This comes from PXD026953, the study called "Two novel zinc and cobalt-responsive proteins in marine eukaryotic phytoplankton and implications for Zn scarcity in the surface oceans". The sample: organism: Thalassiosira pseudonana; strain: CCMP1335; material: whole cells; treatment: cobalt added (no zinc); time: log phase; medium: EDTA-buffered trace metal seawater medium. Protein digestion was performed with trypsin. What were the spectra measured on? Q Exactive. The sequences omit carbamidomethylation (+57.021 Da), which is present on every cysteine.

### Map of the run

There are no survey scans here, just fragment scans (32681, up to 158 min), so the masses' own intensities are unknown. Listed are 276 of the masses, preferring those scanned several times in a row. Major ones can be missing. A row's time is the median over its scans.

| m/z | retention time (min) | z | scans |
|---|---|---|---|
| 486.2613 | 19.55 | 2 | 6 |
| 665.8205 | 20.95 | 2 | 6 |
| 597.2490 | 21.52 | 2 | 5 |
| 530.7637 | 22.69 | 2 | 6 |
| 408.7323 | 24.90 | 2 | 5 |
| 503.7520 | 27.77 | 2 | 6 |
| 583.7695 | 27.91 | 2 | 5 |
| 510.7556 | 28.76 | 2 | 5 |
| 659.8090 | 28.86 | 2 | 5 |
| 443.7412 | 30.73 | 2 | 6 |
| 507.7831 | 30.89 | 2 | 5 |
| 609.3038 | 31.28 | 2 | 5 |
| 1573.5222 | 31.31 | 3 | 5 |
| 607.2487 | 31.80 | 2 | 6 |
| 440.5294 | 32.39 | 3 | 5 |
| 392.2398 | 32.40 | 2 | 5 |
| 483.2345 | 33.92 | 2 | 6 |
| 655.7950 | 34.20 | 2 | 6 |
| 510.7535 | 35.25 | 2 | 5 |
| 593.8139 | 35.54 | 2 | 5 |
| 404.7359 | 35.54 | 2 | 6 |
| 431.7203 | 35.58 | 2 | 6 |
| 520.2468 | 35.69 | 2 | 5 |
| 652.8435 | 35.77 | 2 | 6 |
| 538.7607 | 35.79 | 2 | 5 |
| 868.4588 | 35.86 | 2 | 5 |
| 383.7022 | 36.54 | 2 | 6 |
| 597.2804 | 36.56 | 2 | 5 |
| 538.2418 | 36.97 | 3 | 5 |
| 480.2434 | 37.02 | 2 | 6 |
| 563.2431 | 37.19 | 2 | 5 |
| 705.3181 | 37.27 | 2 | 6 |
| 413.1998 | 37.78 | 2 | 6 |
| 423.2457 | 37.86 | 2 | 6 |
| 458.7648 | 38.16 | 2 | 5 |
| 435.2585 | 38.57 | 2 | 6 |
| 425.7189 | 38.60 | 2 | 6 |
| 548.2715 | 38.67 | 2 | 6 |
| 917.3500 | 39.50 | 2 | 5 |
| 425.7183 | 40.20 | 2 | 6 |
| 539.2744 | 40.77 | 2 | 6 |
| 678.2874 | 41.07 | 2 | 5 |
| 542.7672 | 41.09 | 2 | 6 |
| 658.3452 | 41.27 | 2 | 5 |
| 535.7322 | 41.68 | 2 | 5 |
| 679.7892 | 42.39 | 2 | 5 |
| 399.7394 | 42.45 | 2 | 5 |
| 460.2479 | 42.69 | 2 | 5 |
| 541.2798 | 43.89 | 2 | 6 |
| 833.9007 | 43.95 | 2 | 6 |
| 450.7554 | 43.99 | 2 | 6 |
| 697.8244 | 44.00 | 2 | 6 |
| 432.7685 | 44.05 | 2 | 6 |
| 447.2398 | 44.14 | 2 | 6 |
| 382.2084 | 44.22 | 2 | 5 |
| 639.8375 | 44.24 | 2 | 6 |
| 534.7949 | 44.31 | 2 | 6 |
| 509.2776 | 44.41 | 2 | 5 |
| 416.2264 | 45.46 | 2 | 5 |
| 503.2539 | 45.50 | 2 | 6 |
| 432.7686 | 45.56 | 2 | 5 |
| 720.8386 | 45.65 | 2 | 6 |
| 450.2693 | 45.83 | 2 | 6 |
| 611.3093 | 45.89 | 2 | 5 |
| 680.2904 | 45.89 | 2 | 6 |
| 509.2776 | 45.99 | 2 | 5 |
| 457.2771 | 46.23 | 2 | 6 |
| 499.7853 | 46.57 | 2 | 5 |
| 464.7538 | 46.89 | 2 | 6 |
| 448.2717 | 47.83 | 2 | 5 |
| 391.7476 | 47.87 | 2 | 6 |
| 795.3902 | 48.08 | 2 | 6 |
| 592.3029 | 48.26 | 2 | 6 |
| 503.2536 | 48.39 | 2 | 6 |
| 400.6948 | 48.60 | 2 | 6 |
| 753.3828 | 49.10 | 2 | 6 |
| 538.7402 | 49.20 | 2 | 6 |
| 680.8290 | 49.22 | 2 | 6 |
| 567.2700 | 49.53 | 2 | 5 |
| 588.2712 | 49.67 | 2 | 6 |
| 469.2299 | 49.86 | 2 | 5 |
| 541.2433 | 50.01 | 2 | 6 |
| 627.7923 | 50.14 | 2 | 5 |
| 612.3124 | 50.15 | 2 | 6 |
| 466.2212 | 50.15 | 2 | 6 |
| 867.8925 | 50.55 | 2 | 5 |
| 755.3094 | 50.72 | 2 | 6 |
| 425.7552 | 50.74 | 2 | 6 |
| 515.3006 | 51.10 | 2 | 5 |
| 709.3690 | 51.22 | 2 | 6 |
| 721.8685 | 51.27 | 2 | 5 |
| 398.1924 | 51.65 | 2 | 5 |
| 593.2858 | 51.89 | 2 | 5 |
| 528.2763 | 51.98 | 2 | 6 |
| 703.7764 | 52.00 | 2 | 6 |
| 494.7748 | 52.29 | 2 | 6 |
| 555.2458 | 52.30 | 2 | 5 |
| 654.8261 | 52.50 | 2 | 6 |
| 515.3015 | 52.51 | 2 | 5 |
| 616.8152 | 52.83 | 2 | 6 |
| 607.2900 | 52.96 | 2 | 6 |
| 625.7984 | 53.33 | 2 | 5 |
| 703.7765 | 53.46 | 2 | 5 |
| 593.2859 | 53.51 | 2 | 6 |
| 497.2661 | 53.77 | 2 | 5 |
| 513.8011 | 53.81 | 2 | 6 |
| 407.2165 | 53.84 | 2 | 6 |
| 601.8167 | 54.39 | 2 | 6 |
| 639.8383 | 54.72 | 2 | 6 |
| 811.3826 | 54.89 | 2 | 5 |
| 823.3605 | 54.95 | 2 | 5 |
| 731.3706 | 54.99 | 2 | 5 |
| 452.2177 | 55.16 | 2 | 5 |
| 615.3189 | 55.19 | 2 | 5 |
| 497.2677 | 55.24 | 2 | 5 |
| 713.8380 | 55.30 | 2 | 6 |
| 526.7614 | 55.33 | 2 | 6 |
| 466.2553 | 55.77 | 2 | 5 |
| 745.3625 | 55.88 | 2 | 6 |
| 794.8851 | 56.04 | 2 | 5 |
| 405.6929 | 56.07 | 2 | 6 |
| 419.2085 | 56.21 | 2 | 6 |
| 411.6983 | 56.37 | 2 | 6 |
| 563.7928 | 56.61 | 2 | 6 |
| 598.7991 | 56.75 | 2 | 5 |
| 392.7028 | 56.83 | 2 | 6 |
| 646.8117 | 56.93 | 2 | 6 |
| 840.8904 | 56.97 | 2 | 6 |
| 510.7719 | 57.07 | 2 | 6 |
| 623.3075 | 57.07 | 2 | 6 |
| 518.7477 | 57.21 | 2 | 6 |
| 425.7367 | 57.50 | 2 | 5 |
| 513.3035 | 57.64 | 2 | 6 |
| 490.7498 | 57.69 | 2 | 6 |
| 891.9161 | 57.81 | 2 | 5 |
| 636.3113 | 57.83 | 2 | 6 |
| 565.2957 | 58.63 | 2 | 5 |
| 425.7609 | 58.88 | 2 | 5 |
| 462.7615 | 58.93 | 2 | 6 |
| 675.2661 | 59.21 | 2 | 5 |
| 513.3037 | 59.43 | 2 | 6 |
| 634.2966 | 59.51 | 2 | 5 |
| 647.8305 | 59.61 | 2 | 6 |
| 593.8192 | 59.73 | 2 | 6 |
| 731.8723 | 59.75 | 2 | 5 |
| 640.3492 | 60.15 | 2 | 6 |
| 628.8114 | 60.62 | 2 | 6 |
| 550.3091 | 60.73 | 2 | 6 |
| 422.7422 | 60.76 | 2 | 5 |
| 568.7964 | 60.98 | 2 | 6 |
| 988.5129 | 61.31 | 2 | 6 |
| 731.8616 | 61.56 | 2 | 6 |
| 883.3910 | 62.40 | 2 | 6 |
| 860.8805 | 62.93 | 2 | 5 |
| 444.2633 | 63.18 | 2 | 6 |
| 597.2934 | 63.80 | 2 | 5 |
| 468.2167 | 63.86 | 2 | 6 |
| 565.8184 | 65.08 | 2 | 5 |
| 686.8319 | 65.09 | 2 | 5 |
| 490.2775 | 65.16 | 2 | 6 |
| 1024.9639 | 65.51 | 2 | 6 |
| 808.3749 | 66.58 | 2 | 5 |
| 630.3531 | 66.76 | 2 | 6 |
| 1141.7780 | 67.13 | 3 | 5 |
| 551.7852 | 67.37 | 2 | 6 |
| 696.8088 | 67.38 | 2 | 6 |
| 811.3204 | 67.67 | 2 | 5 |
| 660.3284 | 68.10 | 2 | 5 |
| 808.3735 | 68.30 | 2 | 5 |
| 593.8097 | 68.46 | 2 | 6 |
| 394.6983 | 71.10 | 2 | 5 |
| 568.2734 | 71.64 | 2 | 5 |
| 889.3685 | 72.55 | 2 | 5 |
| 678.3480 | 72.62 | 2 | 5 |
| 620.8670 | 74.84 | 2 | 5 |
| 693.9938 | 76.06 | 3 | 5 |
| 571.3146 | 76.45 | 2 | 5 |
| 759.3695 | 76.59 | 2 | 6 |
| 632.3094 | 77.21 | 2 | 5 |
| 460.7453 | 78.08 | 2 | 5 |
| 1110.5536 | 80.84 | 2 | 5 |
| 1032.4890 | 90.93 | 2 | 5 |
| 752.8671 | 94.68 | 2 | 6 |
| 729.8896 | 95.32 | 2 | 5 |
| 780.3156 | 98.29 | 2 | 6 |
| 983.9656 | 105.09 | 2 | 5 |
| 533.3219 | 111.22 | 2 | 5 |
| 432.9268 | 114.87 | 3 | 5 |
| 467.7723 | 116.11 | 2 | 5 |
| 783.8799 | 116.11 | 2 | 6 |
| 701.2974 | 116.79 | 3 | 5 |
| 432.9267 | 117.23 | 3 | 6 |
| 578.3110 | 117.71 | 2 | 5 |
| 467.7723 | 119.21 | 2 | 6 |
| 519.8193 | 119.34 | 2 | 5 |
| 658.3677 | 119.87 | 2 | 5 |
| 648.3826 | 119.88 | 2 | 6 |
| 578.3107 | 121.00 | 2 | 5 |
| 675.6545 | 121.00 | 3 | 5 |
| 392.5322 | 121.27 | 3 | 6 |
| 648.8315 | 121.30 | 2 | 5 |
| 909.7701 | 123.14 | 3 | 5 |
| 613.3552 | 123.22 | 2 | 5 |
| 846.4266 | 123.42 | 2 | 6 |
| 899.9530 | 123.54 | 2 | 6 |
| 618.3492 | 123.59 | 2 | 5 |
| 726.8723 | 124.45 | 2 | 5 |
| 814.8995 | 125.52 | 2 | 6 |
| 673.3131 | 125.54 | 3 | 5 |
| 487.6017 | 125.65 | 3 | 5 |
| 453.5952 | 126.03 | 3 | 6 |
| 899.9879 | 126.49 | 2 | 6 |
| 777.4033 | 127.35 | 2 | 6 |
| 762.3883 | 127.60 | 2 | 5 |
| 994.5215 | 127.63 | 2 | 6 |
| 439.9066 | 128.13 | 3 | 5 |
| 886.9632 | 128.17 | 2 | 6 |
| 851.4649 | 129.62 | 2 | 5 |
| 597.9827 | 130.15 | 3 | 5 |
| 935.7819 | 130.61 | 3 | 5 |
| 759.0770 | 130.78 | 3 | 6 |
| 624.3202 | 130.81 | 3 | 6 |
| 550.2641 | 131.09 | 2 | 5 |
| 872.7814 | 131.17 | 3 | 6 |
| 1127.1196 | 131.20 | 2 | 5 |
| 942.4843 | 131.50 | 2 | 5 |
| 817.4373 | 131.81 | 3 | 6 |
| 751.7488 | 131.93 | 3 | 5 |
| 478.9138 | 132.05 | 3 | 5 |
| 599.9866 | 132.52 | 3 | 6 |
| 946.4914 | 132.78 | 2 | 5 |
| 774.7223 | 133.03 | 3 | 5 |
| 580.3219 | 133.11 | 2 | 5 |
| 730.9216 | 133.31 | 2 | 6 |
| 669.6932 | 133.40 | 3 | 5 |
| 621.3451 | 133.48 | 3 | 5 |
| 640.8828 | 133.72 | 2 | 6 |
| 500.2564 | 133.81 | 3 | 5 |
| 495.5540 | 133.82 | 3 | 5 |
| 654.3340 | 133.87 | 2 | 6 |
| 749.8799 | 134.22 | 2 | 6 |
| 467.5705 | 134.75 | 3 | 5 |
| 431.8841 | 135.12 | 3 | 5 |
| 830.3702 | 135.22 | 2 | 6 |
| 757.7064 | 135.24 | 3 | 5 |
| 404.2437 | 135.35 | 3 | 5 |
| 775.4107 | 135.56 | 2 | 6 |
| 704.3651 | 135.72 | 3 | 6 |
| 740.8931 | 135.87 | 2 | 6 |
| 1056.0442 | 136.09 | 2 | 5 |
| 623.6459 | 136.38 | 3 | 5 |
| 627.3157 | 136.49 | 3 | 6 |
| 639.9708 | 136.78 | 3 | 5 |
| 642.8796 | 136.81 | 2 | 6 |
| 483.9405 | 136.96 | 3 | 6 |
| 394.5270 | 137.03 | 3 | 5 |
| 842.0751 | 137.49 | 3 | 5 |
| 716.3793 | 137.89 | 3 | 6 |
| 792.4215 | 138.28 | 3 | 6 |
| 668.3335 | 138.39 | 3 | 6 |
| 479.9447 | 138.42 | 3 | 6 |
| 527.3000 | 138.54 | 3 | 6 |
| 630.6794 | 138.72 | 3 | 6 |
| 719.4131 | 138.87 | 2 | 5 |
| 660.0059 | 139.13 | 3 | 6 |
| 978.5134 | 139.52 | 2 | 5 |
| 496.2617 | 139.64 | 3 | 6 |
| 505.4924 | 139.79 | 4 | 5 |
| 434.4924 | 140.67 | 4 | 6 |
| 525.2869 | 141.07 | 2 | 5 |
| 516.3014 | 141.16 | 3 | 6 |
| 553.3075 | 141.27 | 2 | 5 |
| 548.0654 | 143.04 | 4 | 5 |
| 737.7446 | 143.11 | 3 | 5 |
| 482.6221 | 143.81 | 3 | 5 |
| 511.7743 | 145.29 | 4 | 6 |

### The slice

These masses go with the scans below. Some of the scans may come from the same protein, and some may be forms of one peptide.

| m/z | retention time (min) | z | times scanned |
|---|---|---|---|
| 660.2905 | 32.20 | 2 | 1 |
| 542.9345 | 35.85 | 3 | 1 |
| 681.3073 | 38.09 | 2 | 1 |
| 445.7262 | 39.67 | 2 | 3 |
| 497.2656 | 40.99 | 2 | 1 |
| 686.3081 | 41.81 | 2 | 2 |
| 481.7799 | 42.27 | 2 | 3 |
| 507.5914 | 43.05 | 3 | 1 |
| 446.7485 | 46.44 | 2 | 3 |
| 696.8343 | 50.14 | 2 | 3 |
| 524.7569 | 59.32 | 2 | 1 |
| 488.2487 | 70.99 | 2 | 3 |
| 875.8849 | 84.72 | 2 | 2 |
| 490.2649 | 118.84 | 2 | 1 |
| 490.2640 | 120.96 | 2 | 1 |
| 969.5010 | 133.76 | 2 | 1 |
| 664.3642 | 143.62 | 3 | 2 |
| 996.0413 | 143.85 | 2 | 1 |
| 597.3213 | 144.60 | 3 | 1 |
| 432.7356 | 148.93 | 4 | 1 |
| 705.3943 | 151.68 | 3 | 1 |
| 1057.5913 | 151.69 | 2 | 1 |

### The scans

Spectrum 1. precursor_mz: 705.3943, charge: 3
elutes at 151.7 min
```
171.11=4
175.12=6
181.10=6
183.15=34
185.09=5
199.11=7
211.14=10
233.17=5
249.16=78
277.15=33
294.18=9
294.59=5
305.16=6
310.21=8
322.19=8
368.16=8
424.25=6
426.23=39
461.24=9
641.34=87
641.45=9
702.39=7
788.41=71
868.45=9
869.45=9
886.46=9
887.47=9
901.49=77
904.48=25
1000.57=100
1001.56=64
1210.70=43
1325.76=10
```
Leading candidate: YITTPTLNPIVIFGYVFR
Reliability: 0.90
Source protein: Photosystem II CP43 reaction center protein (psbC, A0T0T1, Thalassiosira pseudonana)
Fragment matches:
* 171.11 = int TP-CO
* 175.12 = y1
* 181.10 = int TP-H2O
* 183.15 = int PI-CO
* 199.11 = int TP
* 211.14 = int PI
* 249.16 = a2
* 277.15 = b2
* 305.16 = y2-NH3
* 310.21 = int PIV
* 322.19 = y2
* 368.16 = int FGY
* 426.23 = int PTLN
* 461.24 = b4-H2O
* 641.34 = y5
* 788.41 = y6
* 886.46 = b8-H2O
* 887.47 = b8-H2O isotope
* 901.49 = y7
* 904.48 = b8
* 1000.57 = y8
* 1210.70 = y10

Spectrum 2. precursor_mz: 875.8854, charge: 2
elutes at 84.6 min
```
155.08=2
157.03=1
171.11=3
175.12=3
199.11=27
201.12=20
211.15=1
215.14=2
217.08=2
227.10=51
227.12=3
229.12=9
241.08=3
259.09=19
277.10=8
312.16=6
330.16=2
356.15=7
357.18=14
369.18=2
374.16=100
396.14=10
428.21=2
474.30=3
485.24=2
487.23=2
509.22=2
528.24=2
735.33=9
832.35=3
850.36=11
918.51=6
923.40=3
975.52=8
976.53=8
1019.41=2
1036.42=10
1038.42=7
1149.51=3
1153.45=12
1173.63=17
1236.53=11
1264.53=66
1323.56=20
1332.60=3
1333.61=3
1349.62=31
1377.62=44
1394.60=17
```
Leading candidate: DIQAGIDDGEVEIPEE + a sodium ion in place of a proton (+21.982 Da) (site open)
Reliability: 0.90
Source protein: RL12, ribosomal protein 11 60S large ribosomal subunit (RL12, B8BTS3, Thalassiosira pseudonana)
Fragment matches:
* 171.11 = int GI
* 199.11 = int PE-CO
* 201.12 = a2
* 211.15 = int IP
* 227.10 = int PE
* 229.12 = b2
* 259.09 = y2-H2O
* 277.10 = y2
* 356.15 = y3-H2O
* 357.18 = b3
* 374.16 = y3
* 428.21 = b4
* 485.24 = b5
* 735.33 = b7
* 832.35 = b8-H2O
* 850.36 = b8
* 1036.42 = b10
* 1153.45 = y10
* 1264.53 = b12
* 1323.56 = y12
* 1349.62 = a13
* 1377.62 = b13
* 1394.60 = y13

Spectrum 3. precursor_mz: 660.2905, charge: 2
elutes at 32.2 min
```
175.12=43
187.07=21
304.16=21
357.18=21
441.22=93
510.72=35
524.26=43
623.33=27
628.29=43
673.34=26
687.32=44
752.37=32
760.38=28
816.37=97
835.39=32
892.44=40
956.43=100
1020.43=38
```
Leading candidate: ADLGM(+15.99)EVM(+15.99)HER
Reliability: 0.99
Source protein: Photosystem II protein D1 (psbA, A0T0W2, Thalassiosira pseudonana)
Fragment matches:
* 175.12 = y1
* 187.07 = b2
* 304.16 = y2
* 357.18 = b4
* 441.22 = y3
* 510.72 = y8++
* 524.26 = y4-CH4SO
* 623.33 = y5-CH4SO
* 628.29 = p-CH4SO++
* 687.32 = y5
* 752.37 = y6-CH4SO
* 816.37 = y6
* 956.43 = y8-CH4SO
* 1020.43 = y8

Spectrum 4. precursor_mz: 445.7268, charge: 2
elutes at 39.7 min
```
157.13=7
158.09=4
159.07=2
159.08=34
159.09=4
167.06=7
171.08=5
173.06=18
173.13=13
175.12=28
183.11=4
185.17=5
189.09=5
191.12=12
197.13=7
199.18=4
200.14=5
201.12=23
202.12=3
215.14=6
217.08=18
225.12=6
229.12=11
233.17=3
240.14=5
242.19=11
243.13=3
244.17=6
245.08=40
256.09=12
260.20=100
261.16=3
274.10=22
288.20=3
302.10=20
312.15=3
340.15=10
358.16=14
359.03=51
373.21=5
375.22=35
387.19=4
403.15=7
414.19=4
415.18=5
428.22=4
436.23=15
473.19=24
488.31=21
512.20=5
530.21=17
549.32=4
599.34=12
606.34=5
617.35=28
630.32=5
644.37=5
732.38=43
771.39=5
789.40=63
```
Leading candidate: TGDEIDIK
Reliability: 0.99
Source protein: Uncharacterized protein (THAPSDRAFT_bd258, B8LEE8, Thalassiosira pseudonana)
Fragment matches:
* 159.08 = b2
* 173.06 = int GD
* 201.12 = int ID-CO
* 215.14 = int EI-CO
* 217.08 = int DE-CO
* 225.12 = int EI-H2O
* 229.12 = int ID
* 242.19 = y2-H2O
* 243.13 = int EI
* 245.08 = int DE
* 256.09 = b3-H2O
* 260.20 = y2
* 274.10 = b3
* 302.10 = int GDE
* 340.15 = int DEI-H2O
* 358.16 = int DEI
* 375.22 = y3
* 403.15 = b4
* 415.18 = int GDEI
* 473.19 = int DEID
* 488.31 = y4
* 599.34 = y5-H2O
* 617.35 = y5
* 732.38 = y6
* 771.39 = y7-H2O
* 789.40 = y7

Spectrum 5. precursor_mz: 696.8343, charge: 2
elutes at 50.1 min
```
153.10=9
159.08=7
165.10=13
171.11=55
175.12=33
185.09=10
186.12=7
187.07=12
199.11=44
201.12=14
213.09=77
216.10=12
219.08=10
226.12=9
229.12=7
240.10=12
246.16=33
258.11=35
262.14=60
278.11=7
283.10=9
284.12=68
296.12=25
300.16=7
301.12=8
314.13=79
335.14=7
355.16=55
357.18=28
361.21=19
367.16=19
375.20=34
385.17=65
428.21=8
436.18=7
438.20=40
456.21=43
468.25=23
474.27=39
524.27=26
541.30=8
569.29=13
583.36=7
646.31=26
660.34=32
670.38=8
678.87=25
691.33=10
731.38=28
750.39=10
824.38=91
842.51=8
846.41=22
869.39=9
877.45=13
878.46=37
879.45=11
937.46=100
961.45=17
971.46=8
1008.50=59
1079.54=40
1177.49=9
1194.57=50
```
Leading candidate: TPDAAIEGNYVDK
Reliability: 0.99
Source protein: RS11, ribosomal protein 11 40S small ribosomal subunit (RS11, B8C1P3, Thalassiosira pseudonana)
Fragment matches:
* 159.08 = int DA-CO
* 171.11 = a2
* 185.09 = int PD-CO
* 187.07 = int DA
* 199.11 = b2
* 213.09 = int PD
* 258.11 = int DAA
* 262.14 = y2
* 278.11 = int NY
* 283.10 = int EGN-H2O
* 284.12 = int PDA
* 296.12 = b3-H2O
* 300.16 = int IEG
* 301.12 = int EGN
* 314.13 = b3
* 335.14 = int GNY
* 355.16 = int PDAA
* 357.18 = a4
* 361.21 = y3
* 367.16 = b4-H2O
* 385.17 = b4
* 428.21 = a5
* 438.20 = b5-H2O
* 456.21 = b5
* 468.25 = int PDAAI
* 524.27 = y4
* 541.30 = a6
* 569.29 = b6
* 646.31 = y12++
* 824.38 = y7
* 937.46 = y8
* 1008.50 = y9
* 1079.54 = y10
* 1194.57 = y11
Probable second peptide in the scan: SDNNDDAWVEAR/2 at m/z 696.29, with y1 175.12, y2 246.16, y3 375.20, y4 474.27, y5 660.34, y6 731.38, y7 846.41

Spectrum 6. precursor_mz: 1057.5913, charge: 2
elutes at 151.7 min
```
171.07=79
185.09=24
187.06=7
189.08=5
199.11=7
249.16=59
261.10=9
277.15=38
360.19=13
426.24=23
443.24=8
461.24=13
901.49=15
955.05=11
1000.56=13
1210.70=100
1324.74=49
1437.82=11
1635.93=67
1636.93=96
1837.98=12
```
Same neutral mass as scan 1, in a different charge state and at about the same time. Recurring here: scan 1's b2, y7, y8 and y10.
Leading candidate: YITTPTLNPIVIFGYVFR
Reliability: 0.90
Source protein: Photosystem II CP43 reaction center protein (psbC, A0T0T1, Thalassiosira pseudonana)
Fragment matches:
* 199.11 = int TP
* 249.16 = a2
* 277.15 = b2
* 360.19 = b3-H2O
* 426.24 = int PTLN
* 461.24 = b4-H2O
* 901.49 = y7
* 1000.56 = y8
* 1210.70 = y10
* 1324.74 = y11
* 1437.82 = y12
* 1635.93 = y14
* 1636.93 = y14 isotope
* 1837.98 = y16

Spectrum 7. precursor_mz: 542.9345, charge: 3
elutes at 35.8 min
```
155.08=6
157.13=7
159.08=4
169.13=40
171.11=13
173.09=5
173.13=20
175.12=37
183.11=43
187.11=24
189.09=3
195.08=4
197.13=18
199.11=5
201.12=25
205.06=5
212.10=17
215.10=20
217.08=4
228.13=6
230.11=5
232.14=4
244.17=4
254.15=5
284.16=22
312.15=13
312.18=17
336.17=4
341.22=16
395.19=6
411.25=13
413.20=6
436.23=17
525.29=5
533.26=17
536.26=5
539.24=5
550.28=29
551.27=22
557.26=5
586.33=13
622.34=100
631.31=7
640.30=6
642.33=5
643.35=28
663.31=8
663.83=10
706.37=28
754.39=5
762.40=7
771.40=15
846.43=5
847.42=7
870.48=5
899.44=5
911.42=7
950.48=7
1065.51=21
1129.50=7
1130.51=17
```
Leading candidate: VTTPVDTSGM(+15.99)PNVHR
Reliability: 0.99
Source protein: Proteasome activator PA28 C-terminal domain-containing protein (THAPSDRAFT_8968, B8CA04, Thalassiosira pseudonana)
Fragment matches:
* 173.13 = a2
* 175.12 = y1
* 183.11 = b2-H2O
* 201.12 = b2
* 284.16 = b3-H2O
* 312.18 = y2
* 411.25 = y3
* 525.29 = y4
* 557.26 = int PVDTSG
* 622.34 = y5
* 631.31 = y12-CH4SO++
* 663.31 = y12++
* 762.40 = y7-CH4SO
* 950.48 = y9-CH4SO
* 1065.51 = y10-CH4SO
* 1129.50 = y10

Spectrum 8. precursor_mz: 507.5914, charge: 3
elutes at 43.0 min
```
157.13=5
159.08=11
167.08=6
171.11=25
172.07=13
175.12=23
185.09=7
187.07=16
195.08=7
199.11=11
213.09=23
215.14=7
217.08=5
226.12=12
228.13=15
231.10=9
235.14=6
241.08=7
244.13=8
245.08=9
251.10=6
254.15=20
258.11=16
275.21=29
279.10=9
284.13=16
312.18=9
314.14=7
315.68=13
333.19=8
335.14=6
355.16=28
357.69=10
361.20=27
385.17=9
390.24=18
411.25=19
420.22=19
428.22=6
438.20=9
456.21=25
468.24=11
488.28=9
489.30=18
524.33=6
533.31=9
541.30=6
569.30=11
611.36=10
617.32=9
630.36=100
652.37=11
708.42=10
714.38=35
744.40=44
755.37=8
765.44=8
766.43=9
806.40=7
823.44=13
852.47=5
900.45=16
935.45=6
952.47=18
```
Against scan 5, the neutral mass is about 128.10 Da heavier. Shared peaks include scan 5's b2, b3, b4, b5 and b6. Moved by the same mass: that scan's y2 to 390.24 (y3 here), y3 to 489.30 (y4 here), y4 to 652.37 (y5 here), y7 to 952.47 (y8 here).
Leading candidate: TPDAAIEGNYVDKK
Reliability: 0.99
Source protein: RS11, ribosomal protein 11 40S small ribosomal subunit (RS11, B8C1P3, Thalassiosira pseudonana)
Fragment matches:
* 171.11 = a2
* 199.11 = b2
* 258.11 = int DAA
* 275.21 = y2
* 284.13 = int PDA
* 314.14 = b3
* 335.14 = int GNY
* 355.16 = int PDAA
* 385.17 = b4
* 390.24 = y3
* 428.22 = a5
* 438.20 = b5-H2O
* 456.21 = b5
* 489.30 = y4
* 541.30 = a6
* 569.30 = b6
* 652.37 = y5
* 806.40 = y7-NH3
* 823.44 = y7
* 935.45 = y8-NH3
* 952.47 = y8

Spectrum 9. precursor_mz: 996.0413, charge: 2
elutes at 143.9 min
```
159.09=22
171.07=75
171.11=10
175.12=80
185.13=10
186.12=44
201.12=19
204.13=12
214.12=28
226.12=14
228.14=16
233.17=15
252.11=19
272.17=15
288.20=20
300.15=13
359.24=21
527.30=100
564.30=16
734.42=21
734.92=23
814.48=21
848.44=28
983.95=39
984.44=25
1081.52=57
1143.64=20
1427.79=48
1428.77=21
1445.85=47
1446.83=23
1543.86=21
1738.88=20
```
Leading candidate: NVVHNGNITLDQVIDIAR
Reliability: 0.90
Source protein: RL12, ribosomal protein 11 60S large ribosomal subunit (RL12, B8BTS3, Thalassiosira pseudonana)
Fragment matches:
* 175.12 = y1
* 186.12 = a2
* 214.12 = b2
* 359.24 = y3
* 564.30 = b5
* 814.48 = y7
* 848.44 = b8
* 1143.64 = y10
* 1427.79 = y13

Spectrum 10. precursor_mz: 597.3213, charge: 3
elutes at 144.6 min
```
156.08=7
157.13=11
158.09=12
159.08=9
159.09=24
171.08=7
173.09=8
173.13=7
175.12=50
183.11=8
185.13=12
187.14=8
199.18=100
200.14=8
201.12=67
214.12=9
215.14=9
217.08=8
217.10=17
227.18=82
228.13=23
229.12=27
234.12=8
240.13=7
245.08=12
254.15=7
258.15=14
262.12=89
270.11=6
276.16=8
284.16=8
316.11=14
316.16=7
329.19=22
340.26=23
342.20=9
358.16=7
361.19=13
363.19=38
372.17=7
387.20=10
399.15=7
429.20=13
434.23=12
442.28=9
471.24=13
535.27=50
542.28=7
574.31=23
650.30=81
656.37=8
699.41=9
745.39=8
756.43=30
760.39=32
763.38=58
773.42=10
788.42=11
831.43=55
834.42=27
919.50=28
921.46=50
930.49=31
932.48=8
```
Leading candidate: LLLLDEATSALDTASEK
Reliability: 0.99
Source protein: ABC transporter (THAPSDRAFT_22526, B8C1N1, Thalassiosira pseudonana)
Fragment matches:
* 173.09 = y3-H2O++
* 199.18 = a2
* 227.18 = b2
* 258.15 = y2-H2O
* 276.16 = y2
* 316.11 = int DEA
* 340.26 = b3
* 342.20 = int LLD
* 358.16 = int LDE
* 363.19 = y3
* 429.20 = int LDEA
* 434.23 = y4
* 535.27 = y5
* 650.30 = y6
* 763.38 = y7
* 834.42 = y8
* 921.46 = y9

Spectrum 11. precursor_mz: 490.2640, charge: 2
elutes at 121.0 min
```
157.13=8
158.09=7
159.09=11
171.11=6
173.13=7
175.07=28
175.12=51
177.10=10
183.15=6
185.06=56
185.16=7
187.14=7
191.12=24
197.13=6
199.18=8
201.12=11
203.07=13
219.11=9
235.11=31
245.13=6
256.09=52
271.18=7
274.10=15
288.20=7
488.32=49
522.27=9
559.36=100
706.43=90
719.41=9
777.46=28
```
Leading candidate: DSAFASLLR
Reliability: 0.99
Source protein: ABC transporter (THAPSDRAFT_22526, B8C1N1, Thalassiosira pseudonana)
Fragment matches:
* 158.09 = y1-NH3
* 173.13 = int SL-CO
* 175.07 = a2
* 175.12 = y1
* 185.06 = b2-H2O
* 191.12 = int AF-CO
* 201.12 = int SL
* 203.07 = b2
* 219.11 = int AF
* 256.09 = b3-H2O
* 271.18 = y2-NH3
* 274.10 = b3
* 288.20 = y2
* 488.32 = y4
* 559.36 = y5
* 706.43 = y6
* 777.46 = y7

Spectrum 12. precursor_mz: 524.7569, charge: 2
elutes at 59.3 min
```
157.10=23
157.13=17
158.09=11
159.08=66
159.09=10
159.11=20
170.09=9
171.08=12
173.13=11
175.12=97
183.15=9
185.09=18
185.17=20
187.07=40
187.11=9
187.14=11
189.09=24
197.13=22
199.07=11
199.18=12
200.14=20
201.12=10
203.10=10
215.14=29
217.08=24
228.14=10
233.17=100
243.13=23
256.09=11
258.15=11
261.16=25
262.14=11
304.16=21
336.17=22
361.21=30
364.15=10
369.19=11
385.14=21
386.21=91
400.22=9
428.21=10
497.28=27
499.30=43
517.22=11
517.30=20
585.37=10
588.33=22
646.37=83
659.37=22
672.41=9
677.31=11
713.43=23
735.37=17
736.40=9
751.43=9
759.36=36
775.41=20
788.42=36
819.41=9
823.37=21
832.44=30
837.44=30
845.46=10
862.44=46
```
Leading candidate: DASEFLPNR
Reliability: 0.99
Source protein: Glycosyl transferase CAP10 domain-containing protein (THAPSDRAFT_bd1841, B8LEE2, Thalassiosira pseudonana)
Fragment matches:
* 158.09 = y1-NH3
* 159.08 = a2
* 175.12 = y1
* 187.07 = b2
* 256.09 = b3-H2O
* 364.15 = int SEF
* 369.19 = y3-NH3
* 385.14 = b4-H2O
* 386.21 = y3
* 499.30 = y4
* 646.37 = y5
* 775.41 = y6
* 862.44 = y7

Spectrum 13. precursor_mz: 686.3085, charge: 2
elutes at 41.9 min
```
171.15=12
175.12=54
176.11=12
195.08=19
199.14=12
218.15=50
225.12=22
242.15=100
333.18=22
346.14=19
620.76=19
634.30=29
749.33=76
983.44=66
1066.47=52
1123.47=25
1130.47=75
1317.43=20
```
Leading candidate: LQM(+15.99)SFDTAEDAK
Reliability: 0.99
Source protein: NADH dehydrogenase [ubiquinone] iron-sulfur protein 4, mitochondrial (THAPSDRAFT_23249, B8C4C5, Thalassiosira pseudonana)
Fragment matches:
* 218.15 = y2
* 225.12 = b2-NH3
* 242.15 = b2
* 333.18 = y3
* 620.76 = y11-H2O++
* 634.30 = y6
* 749.33 = y7
* 983.44 = y9
* 1066.47 = y10-CH4SO
* 1130.47 = y10

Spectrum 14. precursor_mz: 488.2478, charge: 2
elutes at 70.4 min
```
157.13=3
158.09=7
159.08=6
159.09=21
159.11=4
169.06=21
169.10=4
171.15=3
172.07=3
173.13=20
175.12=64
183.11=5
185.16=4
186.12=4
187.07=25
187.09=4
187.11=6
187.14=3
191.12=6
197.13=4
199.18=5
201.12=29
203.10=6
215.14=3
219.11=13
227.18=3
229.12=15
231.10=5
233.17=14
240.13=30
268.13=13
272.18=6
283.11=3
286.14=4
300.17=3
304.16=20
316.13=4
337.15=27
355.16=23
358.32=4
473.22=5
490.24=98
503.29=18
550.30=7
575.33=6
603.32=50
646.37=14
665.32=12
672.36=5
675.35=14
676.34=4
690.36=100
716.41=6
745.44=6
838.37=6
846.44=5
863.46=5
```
Leading candidate: EGVSLWER
Reliability: 0.99
Source protein: Photosystem II protein D1 (psbA, A0T0W2, Thalassiosira pseudonana)
Fragment matches:
* 158.09 = y1-NH3
* 159.08 = a2
* 159.09 = W immonium
* 159.11 = int VS-CO
* 169.06 = b2-H2O
* 169.10 = int VS-H2O
* 173.13 = int SL-CO
* 175.12 = y1
* 183.11 = int SL-H2O
* 187.07 = b2
* 187.11 = int VS
* 201.12 = int SL
* 268.13 = b3-H2O
* 272.18 = int LW-CO
* 286.14 = b3
* 300.17 = int LW
* 304.16 = y2
* 316.13 = int WE
* 355.16 = b4-H2O
* 473.22 = y3-NH3
* 490.24 = y3
* 603.32 = y4
* 690.36 = y5

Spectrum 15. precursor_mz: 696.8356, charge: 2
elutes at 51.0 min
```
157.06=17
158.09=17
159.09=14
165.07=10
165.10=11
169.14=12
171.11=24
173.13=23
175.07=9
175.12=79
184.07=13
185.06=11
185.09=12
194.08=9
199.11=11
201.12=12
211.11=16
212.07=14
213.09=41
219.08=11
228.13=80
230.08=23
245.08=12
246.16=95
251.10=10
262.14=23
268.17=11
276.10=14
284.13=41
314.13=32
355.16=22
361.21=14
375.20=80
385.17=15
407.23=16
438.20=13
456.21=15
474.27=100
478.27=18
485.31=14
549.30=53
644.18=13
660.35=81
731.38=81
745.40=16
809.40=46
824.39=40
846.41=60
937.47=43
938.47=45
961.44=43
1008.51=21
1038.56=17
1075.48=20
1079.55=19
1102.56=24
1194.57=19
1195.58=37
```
Same precursor as scan 5. Shared peaks include scan 5's b5, y2, y3, y7, y8, y9, y10 and y11.
Leading candidate: TPDAAIEGNYVDK
Reliability: 0.99
Source protein: RS11, ribosomal protein 11 40S small ribosomal subunit (RS11, B8C1P3, Thalassiosira pseudonana)
Fragment matches:
* 171.11 = a2
* 199.11 = b2
* 262.14 = y2
* 314.13 = b3
* 361.21 = y3
* 385.17 = b4
* 438.20 = b5-H2O
* 456.21 = b5
* 824.39 = y7
* 937.47 = y8
* 938.47 = y8 isotope
* 1008.51 = y9
* 1079.55 = y10
* 1194.57 = y11
Probable second peptide in the scan: SDNNDDAWVEAR/2 at m/z 696.29, with y1 175.12, y2 246.16, y3 375.20, y4 474.27, y5 660.35, y6 731.38, y7 846.41, y8 961.44, y9 1075.48

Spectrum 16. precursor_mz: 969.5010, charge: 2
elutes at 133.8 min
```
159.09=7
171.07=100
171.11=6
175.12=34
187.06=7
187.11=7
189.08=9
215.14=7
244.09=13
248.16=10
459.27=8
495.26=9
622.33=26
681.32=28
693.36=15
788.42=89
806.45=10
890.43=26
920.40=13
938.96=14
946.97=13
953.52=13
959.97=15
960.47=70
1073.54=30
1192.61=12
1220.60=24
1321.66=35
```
Leading candidate: VGLSM(+15.99)LTFLGDPNSELTK
Reliability: 0.90
Source protein: Redoxin domain-containing protein (THAPSDRAFT_270271, B8CEJ4, Thalassiosira pseudonana)
Fragment matches:
* 248.16 = y2
* 788.42 = y7
* 960.47 = y9
* 1073.54 = y10
* 1220.60 = y11
* 1321.66 = y12

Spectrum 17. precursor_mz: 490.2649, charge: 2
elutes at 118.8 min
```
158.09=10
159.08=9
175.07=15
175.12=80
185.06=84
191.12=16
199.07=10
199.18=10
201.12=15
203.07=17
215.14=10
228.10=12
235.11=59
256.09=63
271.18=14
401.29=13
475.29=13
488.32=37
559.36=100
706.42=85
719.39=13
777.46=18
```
Same precursor as scan 11, but 2 min earlier. Shared peaks include that scan's b2, y1, y4, y5, y6 and y7.
Leading candidate: DSAFASLLR
Reliability: 0.99
Source protein: ABC transporter (THAPSDRAFT_22526, B8C1N1, Thalassiosira pseudonana)
Fragment matches:
* 158.09 = y1-NH3
* 159.08 = int SA
* 175.07 = a2
* 175.12 = y1
* 185.06 = b2-H2O
* 201.12 = int SL
* 203.07 = b2
* 256.09 = b3-H2O
* 271.18 = y2-NH3
* 401.29 = y3
* 488.32 = y4
* 559.36 = y5
* 706.42 = y6
* 777.46 = y7

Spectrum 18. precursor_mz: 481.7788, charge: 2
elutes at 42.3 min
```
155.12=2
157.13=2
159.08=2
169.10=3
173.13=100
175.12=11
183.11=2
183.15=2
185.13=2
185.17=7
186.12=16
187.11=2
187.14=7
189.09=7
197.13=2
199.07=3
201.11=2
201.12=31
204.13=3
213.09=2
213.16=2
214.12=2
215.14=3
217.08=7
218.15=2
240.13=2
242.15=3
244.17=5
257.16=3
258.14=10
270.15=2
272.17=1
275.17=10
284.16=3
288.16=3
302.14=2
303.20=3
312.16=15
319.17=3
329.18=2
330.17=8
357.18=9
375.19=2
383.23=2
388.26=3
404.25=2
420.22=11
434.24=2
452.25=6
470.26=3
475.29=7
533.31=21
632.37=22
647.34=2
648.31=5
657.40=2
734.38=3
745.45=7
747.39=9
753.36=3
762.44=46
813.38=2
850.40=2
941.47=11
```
Leading candidate: TVSSLSLQK
Reliability: 0.99
Source protein: ABC transporter (THAPSDRAFT_22526, B8C1N1, Thalassiosira pseudonana)
Fragment matches:
* 169.10 = int VS-H2O
* 173.13 = a2
* 183.11 = b2-H2O
* 187.11 = int VS
* 201.12 = b2
* 242.15 = int LQ
* 257.16 = y2-H2O
* 258.14 = y2-NH3
* 270.15 = b3-H2O
* 275.17 = y2
* 288.16 = b3
* 329.18 = int SLQ
* 357.18 = b4-H2O
* 375.19 = b4
* 388.26 = y3
* 470.26 = b5-H2O
* 475.29 = y4
* 657.40 = y6-H2O
* 762.44 = y7

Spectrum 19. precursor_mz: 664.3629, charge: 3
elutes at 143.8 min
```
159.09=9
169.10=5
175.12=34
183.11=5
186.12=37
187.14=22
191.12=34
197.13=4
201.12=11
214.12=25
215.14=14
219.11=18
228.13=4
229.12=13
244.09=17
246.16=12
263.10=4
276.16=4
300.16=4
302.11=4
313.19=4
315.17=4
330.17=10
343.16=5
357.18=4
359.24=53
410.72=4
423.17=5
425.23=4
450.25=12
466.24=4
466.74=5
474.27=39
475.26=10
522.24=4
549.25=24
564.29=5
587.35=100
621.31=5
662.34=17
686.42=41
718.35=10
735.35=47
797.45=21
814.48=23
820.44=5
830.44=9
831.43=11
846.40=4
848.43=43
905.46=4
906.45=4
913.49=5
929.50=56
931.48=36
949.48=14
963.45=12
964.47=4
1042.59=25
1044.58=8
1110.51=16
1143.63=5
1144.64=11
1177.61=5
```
Same neutral mass as scan 9, at another charge and at about the same time. Recurring here: that scan's b2, b5, b8, y1, y3, y7 and y10.
Leading candidate: NVVHNGNITLDQVIDIAR
Reliability: 0.99
Source protein: RL12, ribosomal protein 11 60S large ribosomal subunit (RL12, B8BTS3, Thalassiosira pseudonana)
Fragment matches:
* 175.12 = y1
* 186.12 = a2
* 187.14 = int IT-CO
* 197.13 = int IT-H2O
* 214.12 = b2
* 215.14 = int IT
* 228.13 = int NI
* 229.12 = y4-NH3++
* 244.09 = int DQ
* 246.16 = y2
* 300.16 = int DIA
* 313.19 = b3
* 330.17 = int TLD
* 343.16 = int DQV
* 357.18 = int LDQ
* 359.24 = y3
* 423.17 = int HNGN
* 450.25 = b4
* 466.24 = b9-H2O++
* 474.27 = y4
* 564.29 = b5
* 587.35 = y5
* 621.31 = b6
* 686.42 = y6
* 735.35 = b7
* 797.45 = y7-NH3
* 814.48 = y7
* 820.44 = a8
* 848.43 = b8
* 929.50 = y8
* 931.48 = b9-H2O
* 949.48 = b9
* 1042.59 = y9
* 1143.63 = y10
* 1177.61 = b11

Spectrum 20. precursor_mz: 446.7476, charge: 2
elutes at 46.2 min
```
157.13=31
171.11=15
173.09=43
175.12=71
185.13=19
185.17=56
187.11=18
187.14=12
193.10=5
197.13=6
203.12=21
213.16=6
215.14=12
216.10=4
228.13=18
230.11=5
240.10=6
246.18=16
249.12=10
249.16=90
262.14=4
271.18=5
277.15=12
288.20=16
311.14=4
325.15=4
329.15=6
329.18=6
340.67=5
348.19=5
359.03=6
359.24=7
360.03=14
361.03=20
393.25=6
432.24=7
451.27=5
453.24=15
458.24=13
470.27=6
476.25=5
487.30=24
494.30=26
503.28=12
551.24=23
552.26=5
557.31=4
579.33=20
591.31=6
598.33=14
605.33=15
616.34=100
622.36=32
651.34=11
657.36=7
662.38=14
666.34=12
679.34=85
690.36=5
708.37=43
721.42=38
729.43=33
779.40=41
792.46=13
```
Leading candidate: YLEQALR
Reliability: 0.99
Source protein: PH domain-containing protein (THAPSDRAFT_23829, B8C7C0, Thalassiosira pseudonana)
Fragment matches:
* 175.12 = y1
* 249.16 = a2
* 271.18 = y2-NH3
* 277.15 = b2
* 288.20 = y2
* 311.14 = int EQA-H2O
* 329.15 = int EQA
* 359.24 = y3
* 470.27 = y4-NH3
* 487.30 = y4
* 598.33 = y5-H2O
* 616.34 = y5
* 729.43 = y6

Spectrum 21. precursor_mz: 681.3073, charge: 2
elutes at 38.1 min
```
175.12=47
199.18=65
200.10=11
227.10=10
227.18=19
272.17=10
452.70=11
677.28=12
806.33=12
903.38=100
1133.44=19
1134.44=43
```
Leading candidate: ILDDPEASDNDR via the M+2 peak
Reliability: 0.90
Source protein: fumarate hydratase (FUM1, B8C0H3, Thalassiosira pseudonana)
Fragment matches:
* 175.12 = y1
* 199.18 = a2
* 227.10 = int PE
* 227.18 = b2
* 677.28 = y6
* 806.33 = y7
* 903.38 = y8
* 1133.44 = y10
* 1134.44 = y10 isotope

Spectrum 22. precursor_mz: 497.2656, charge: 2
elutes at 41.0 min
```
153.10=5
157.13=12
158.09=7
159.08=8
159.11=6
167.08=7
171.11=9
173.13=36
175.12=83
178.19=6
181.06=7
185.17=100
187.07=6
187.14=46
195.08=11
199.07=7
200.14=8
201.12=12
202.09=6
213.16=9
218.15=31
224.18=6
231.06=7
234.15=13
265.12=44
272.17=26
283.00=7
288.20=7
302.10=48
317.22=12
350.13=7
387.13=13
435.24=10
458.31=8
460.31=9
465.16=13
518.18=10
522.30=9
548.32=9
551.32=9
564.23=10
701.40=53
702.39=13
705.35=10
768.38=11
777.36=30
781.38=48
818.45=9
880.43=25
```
Leading candidate: LVDDAYVAK
Reliability: 0.98
Source protein: Annexin (ANX1, B8CCQ1, Thalassiosira pseudonana)
Fragment matches:
* 185.17 = a2
* 200.14 = y2-H2O
* 201.12 = y2-NH3
* 213.16 = b2
* 218.15 = y2
* 302.10 = int DDA
* 317.22 = y3
* 350.13 = int DAY
* 465.16 = int DDAY
* 551.32 = y5
* 781.38 = y7
* 880.43 = y8

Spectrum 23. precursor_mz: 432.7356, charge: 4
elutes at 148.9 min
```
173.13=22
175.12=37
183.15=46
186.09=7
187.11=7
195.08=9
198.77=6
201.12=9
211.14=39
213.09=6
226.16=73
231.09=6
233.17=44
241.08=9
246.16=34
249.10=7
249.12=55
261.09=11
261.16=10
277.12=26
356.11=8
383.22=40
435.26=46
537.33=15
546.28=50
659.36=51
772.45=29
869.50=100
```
Leading candidate: IFEEDPKPLLYHAR
Reliability: 0.99
Source protein: Uncharacterized protein (THAPSDRAFT_36656, B8LBQ3, Thalassiosira pseudonana)
Fragment matches:
* 175.12 = y1
* 183.15 = int PL-CO
* 211.14 = int PL
* 213.09 = int DP
* 226.16 = int PK
* 233.17 = a2
* 246.16 = y2
* 249.12 = int FE-CO
* 261.16 = b2
* 277.12 = int FE
* 383.22 = y3
* 435.26 = y7++
* 546.28 = y4
* 659.36 = y5
* 772.45 = y6
* 869.50 = y7

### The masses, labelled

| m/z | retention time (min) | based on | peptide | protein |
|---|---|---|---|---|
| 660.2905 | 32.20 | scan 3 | ADLGM(+15.99)EVM(+15.99)HER | psbA |
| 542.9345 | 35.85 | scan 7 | VTTPVDTSGM(+15.99)PNVHR | Proteasome activator PA28 C-terminal domain-containing protein (B8CA04) |
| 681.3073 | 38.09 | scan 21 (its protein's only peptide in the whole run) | ILDDPEASDNDR via the M+2 peak | FUM1 (rests on one peptide) |
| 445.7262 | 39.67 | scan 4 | TGDEIDIK | Uncharacterized protein (B8LEE8) |
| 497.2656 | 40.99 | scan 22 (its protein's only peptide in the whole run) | LVDDAYVAK | ANX1 (rests on one peptide) |
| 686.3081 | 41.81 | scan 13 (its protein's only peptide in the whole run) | LQM(+15.99)SFDTAEDAK | NADH dehydrogenase [ubiquinone] iron-sulfur protein 4, mitochondrial (B8C4C5) (rests on one peptide) |
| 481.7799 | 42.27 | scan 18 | TVSSLSLQK | ABC transporter (B8C1N1) |
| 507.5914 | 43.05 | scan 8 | TPDAAIEGNYVDKK | RS11 |
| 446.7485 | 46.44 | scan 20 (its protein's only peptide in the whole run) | YLEQALR | PH domain-containing protein (B8C7C0) (rests on one peptide) |
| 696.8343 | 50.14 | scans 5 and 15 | TPDAAIEGNYVDK | RS11 |
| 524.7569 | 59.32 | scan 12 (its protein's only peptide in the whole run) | DASEFLPNR | Glycosyl transferase CAP10 domain-containing protein (B8LEE2) (rests on one peptide) |
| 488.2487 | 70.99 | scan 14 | EGVSLWER | psbA |
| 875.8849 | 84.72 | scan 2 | DIQAGIDDGEVEIPEE and a sodium ion in place of a proton (+21.982 Da), position not fixed by the fragments | RL12 |
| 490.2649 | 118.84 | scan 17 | DSAFASLLR | ABC transporter (B8C1N1) |
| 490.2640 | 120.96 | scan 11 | DSAFASLLR | ABC transporter (B8C1N1) |
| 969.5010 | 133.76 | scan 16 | VGLSM(+15.99)LTFLGDPNSELTK | Redoxin domain-containing protein (B8CEJ4) |
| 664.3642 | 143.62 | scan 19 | NVVHNGNITLDQVIDIAR | RL12 |
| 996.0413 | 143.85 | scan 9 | NVVHNGNITLDQVIDIAR | RL12 |
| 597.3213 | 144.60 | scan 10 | LLLLDEATSALDTASEK | ABC transporter (B8C1N1) |
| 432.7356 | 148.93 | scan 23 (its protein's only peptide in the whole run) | IFEEDPKPLLYHAR | Uncharacterized protein (B8LBQ3) (rests on one peptide) |
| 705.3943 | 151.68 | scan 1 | YITTPTLNPIVIFGYVFR | psbC |
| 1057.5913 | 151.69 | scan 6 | YITTPTLNPIVIFGYVFR | psbC |

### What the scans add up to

- Scans 2, 9 and 19: 2 peptides of RL12, ribosomal protein 11 60S large ribosomal subunit (RL12, B8BTS3, Thalassiosira pseudonana). These scans cover residues 96-113 and 149-164 of its 164 residues.
- Scans 3 and 14: 2 peptides of Photosystem II protein D1 (psbA, A0T0W2, Thalassiosira pseudonana). These scans cover residues 9-16 and 324-334 of its 360 residues.
- Scans 5, 8 and 15: 2 peptides of RS11, ribosomal protein 11 40S small ribosomal subunit (RS11, B8C1P3, Thalassiosira pseudonana). These scans cover residues 52-65 of its 165 residues.
- Scans 10, 11, 17 and 18: 3 peptides of ABC transporter (THAPSDRAFT_22526, B8C1N1, Thalassiosira pseudonana). These scans cover residues 914-930, 1155-1163 and 1270-1278 of its 1409 residues.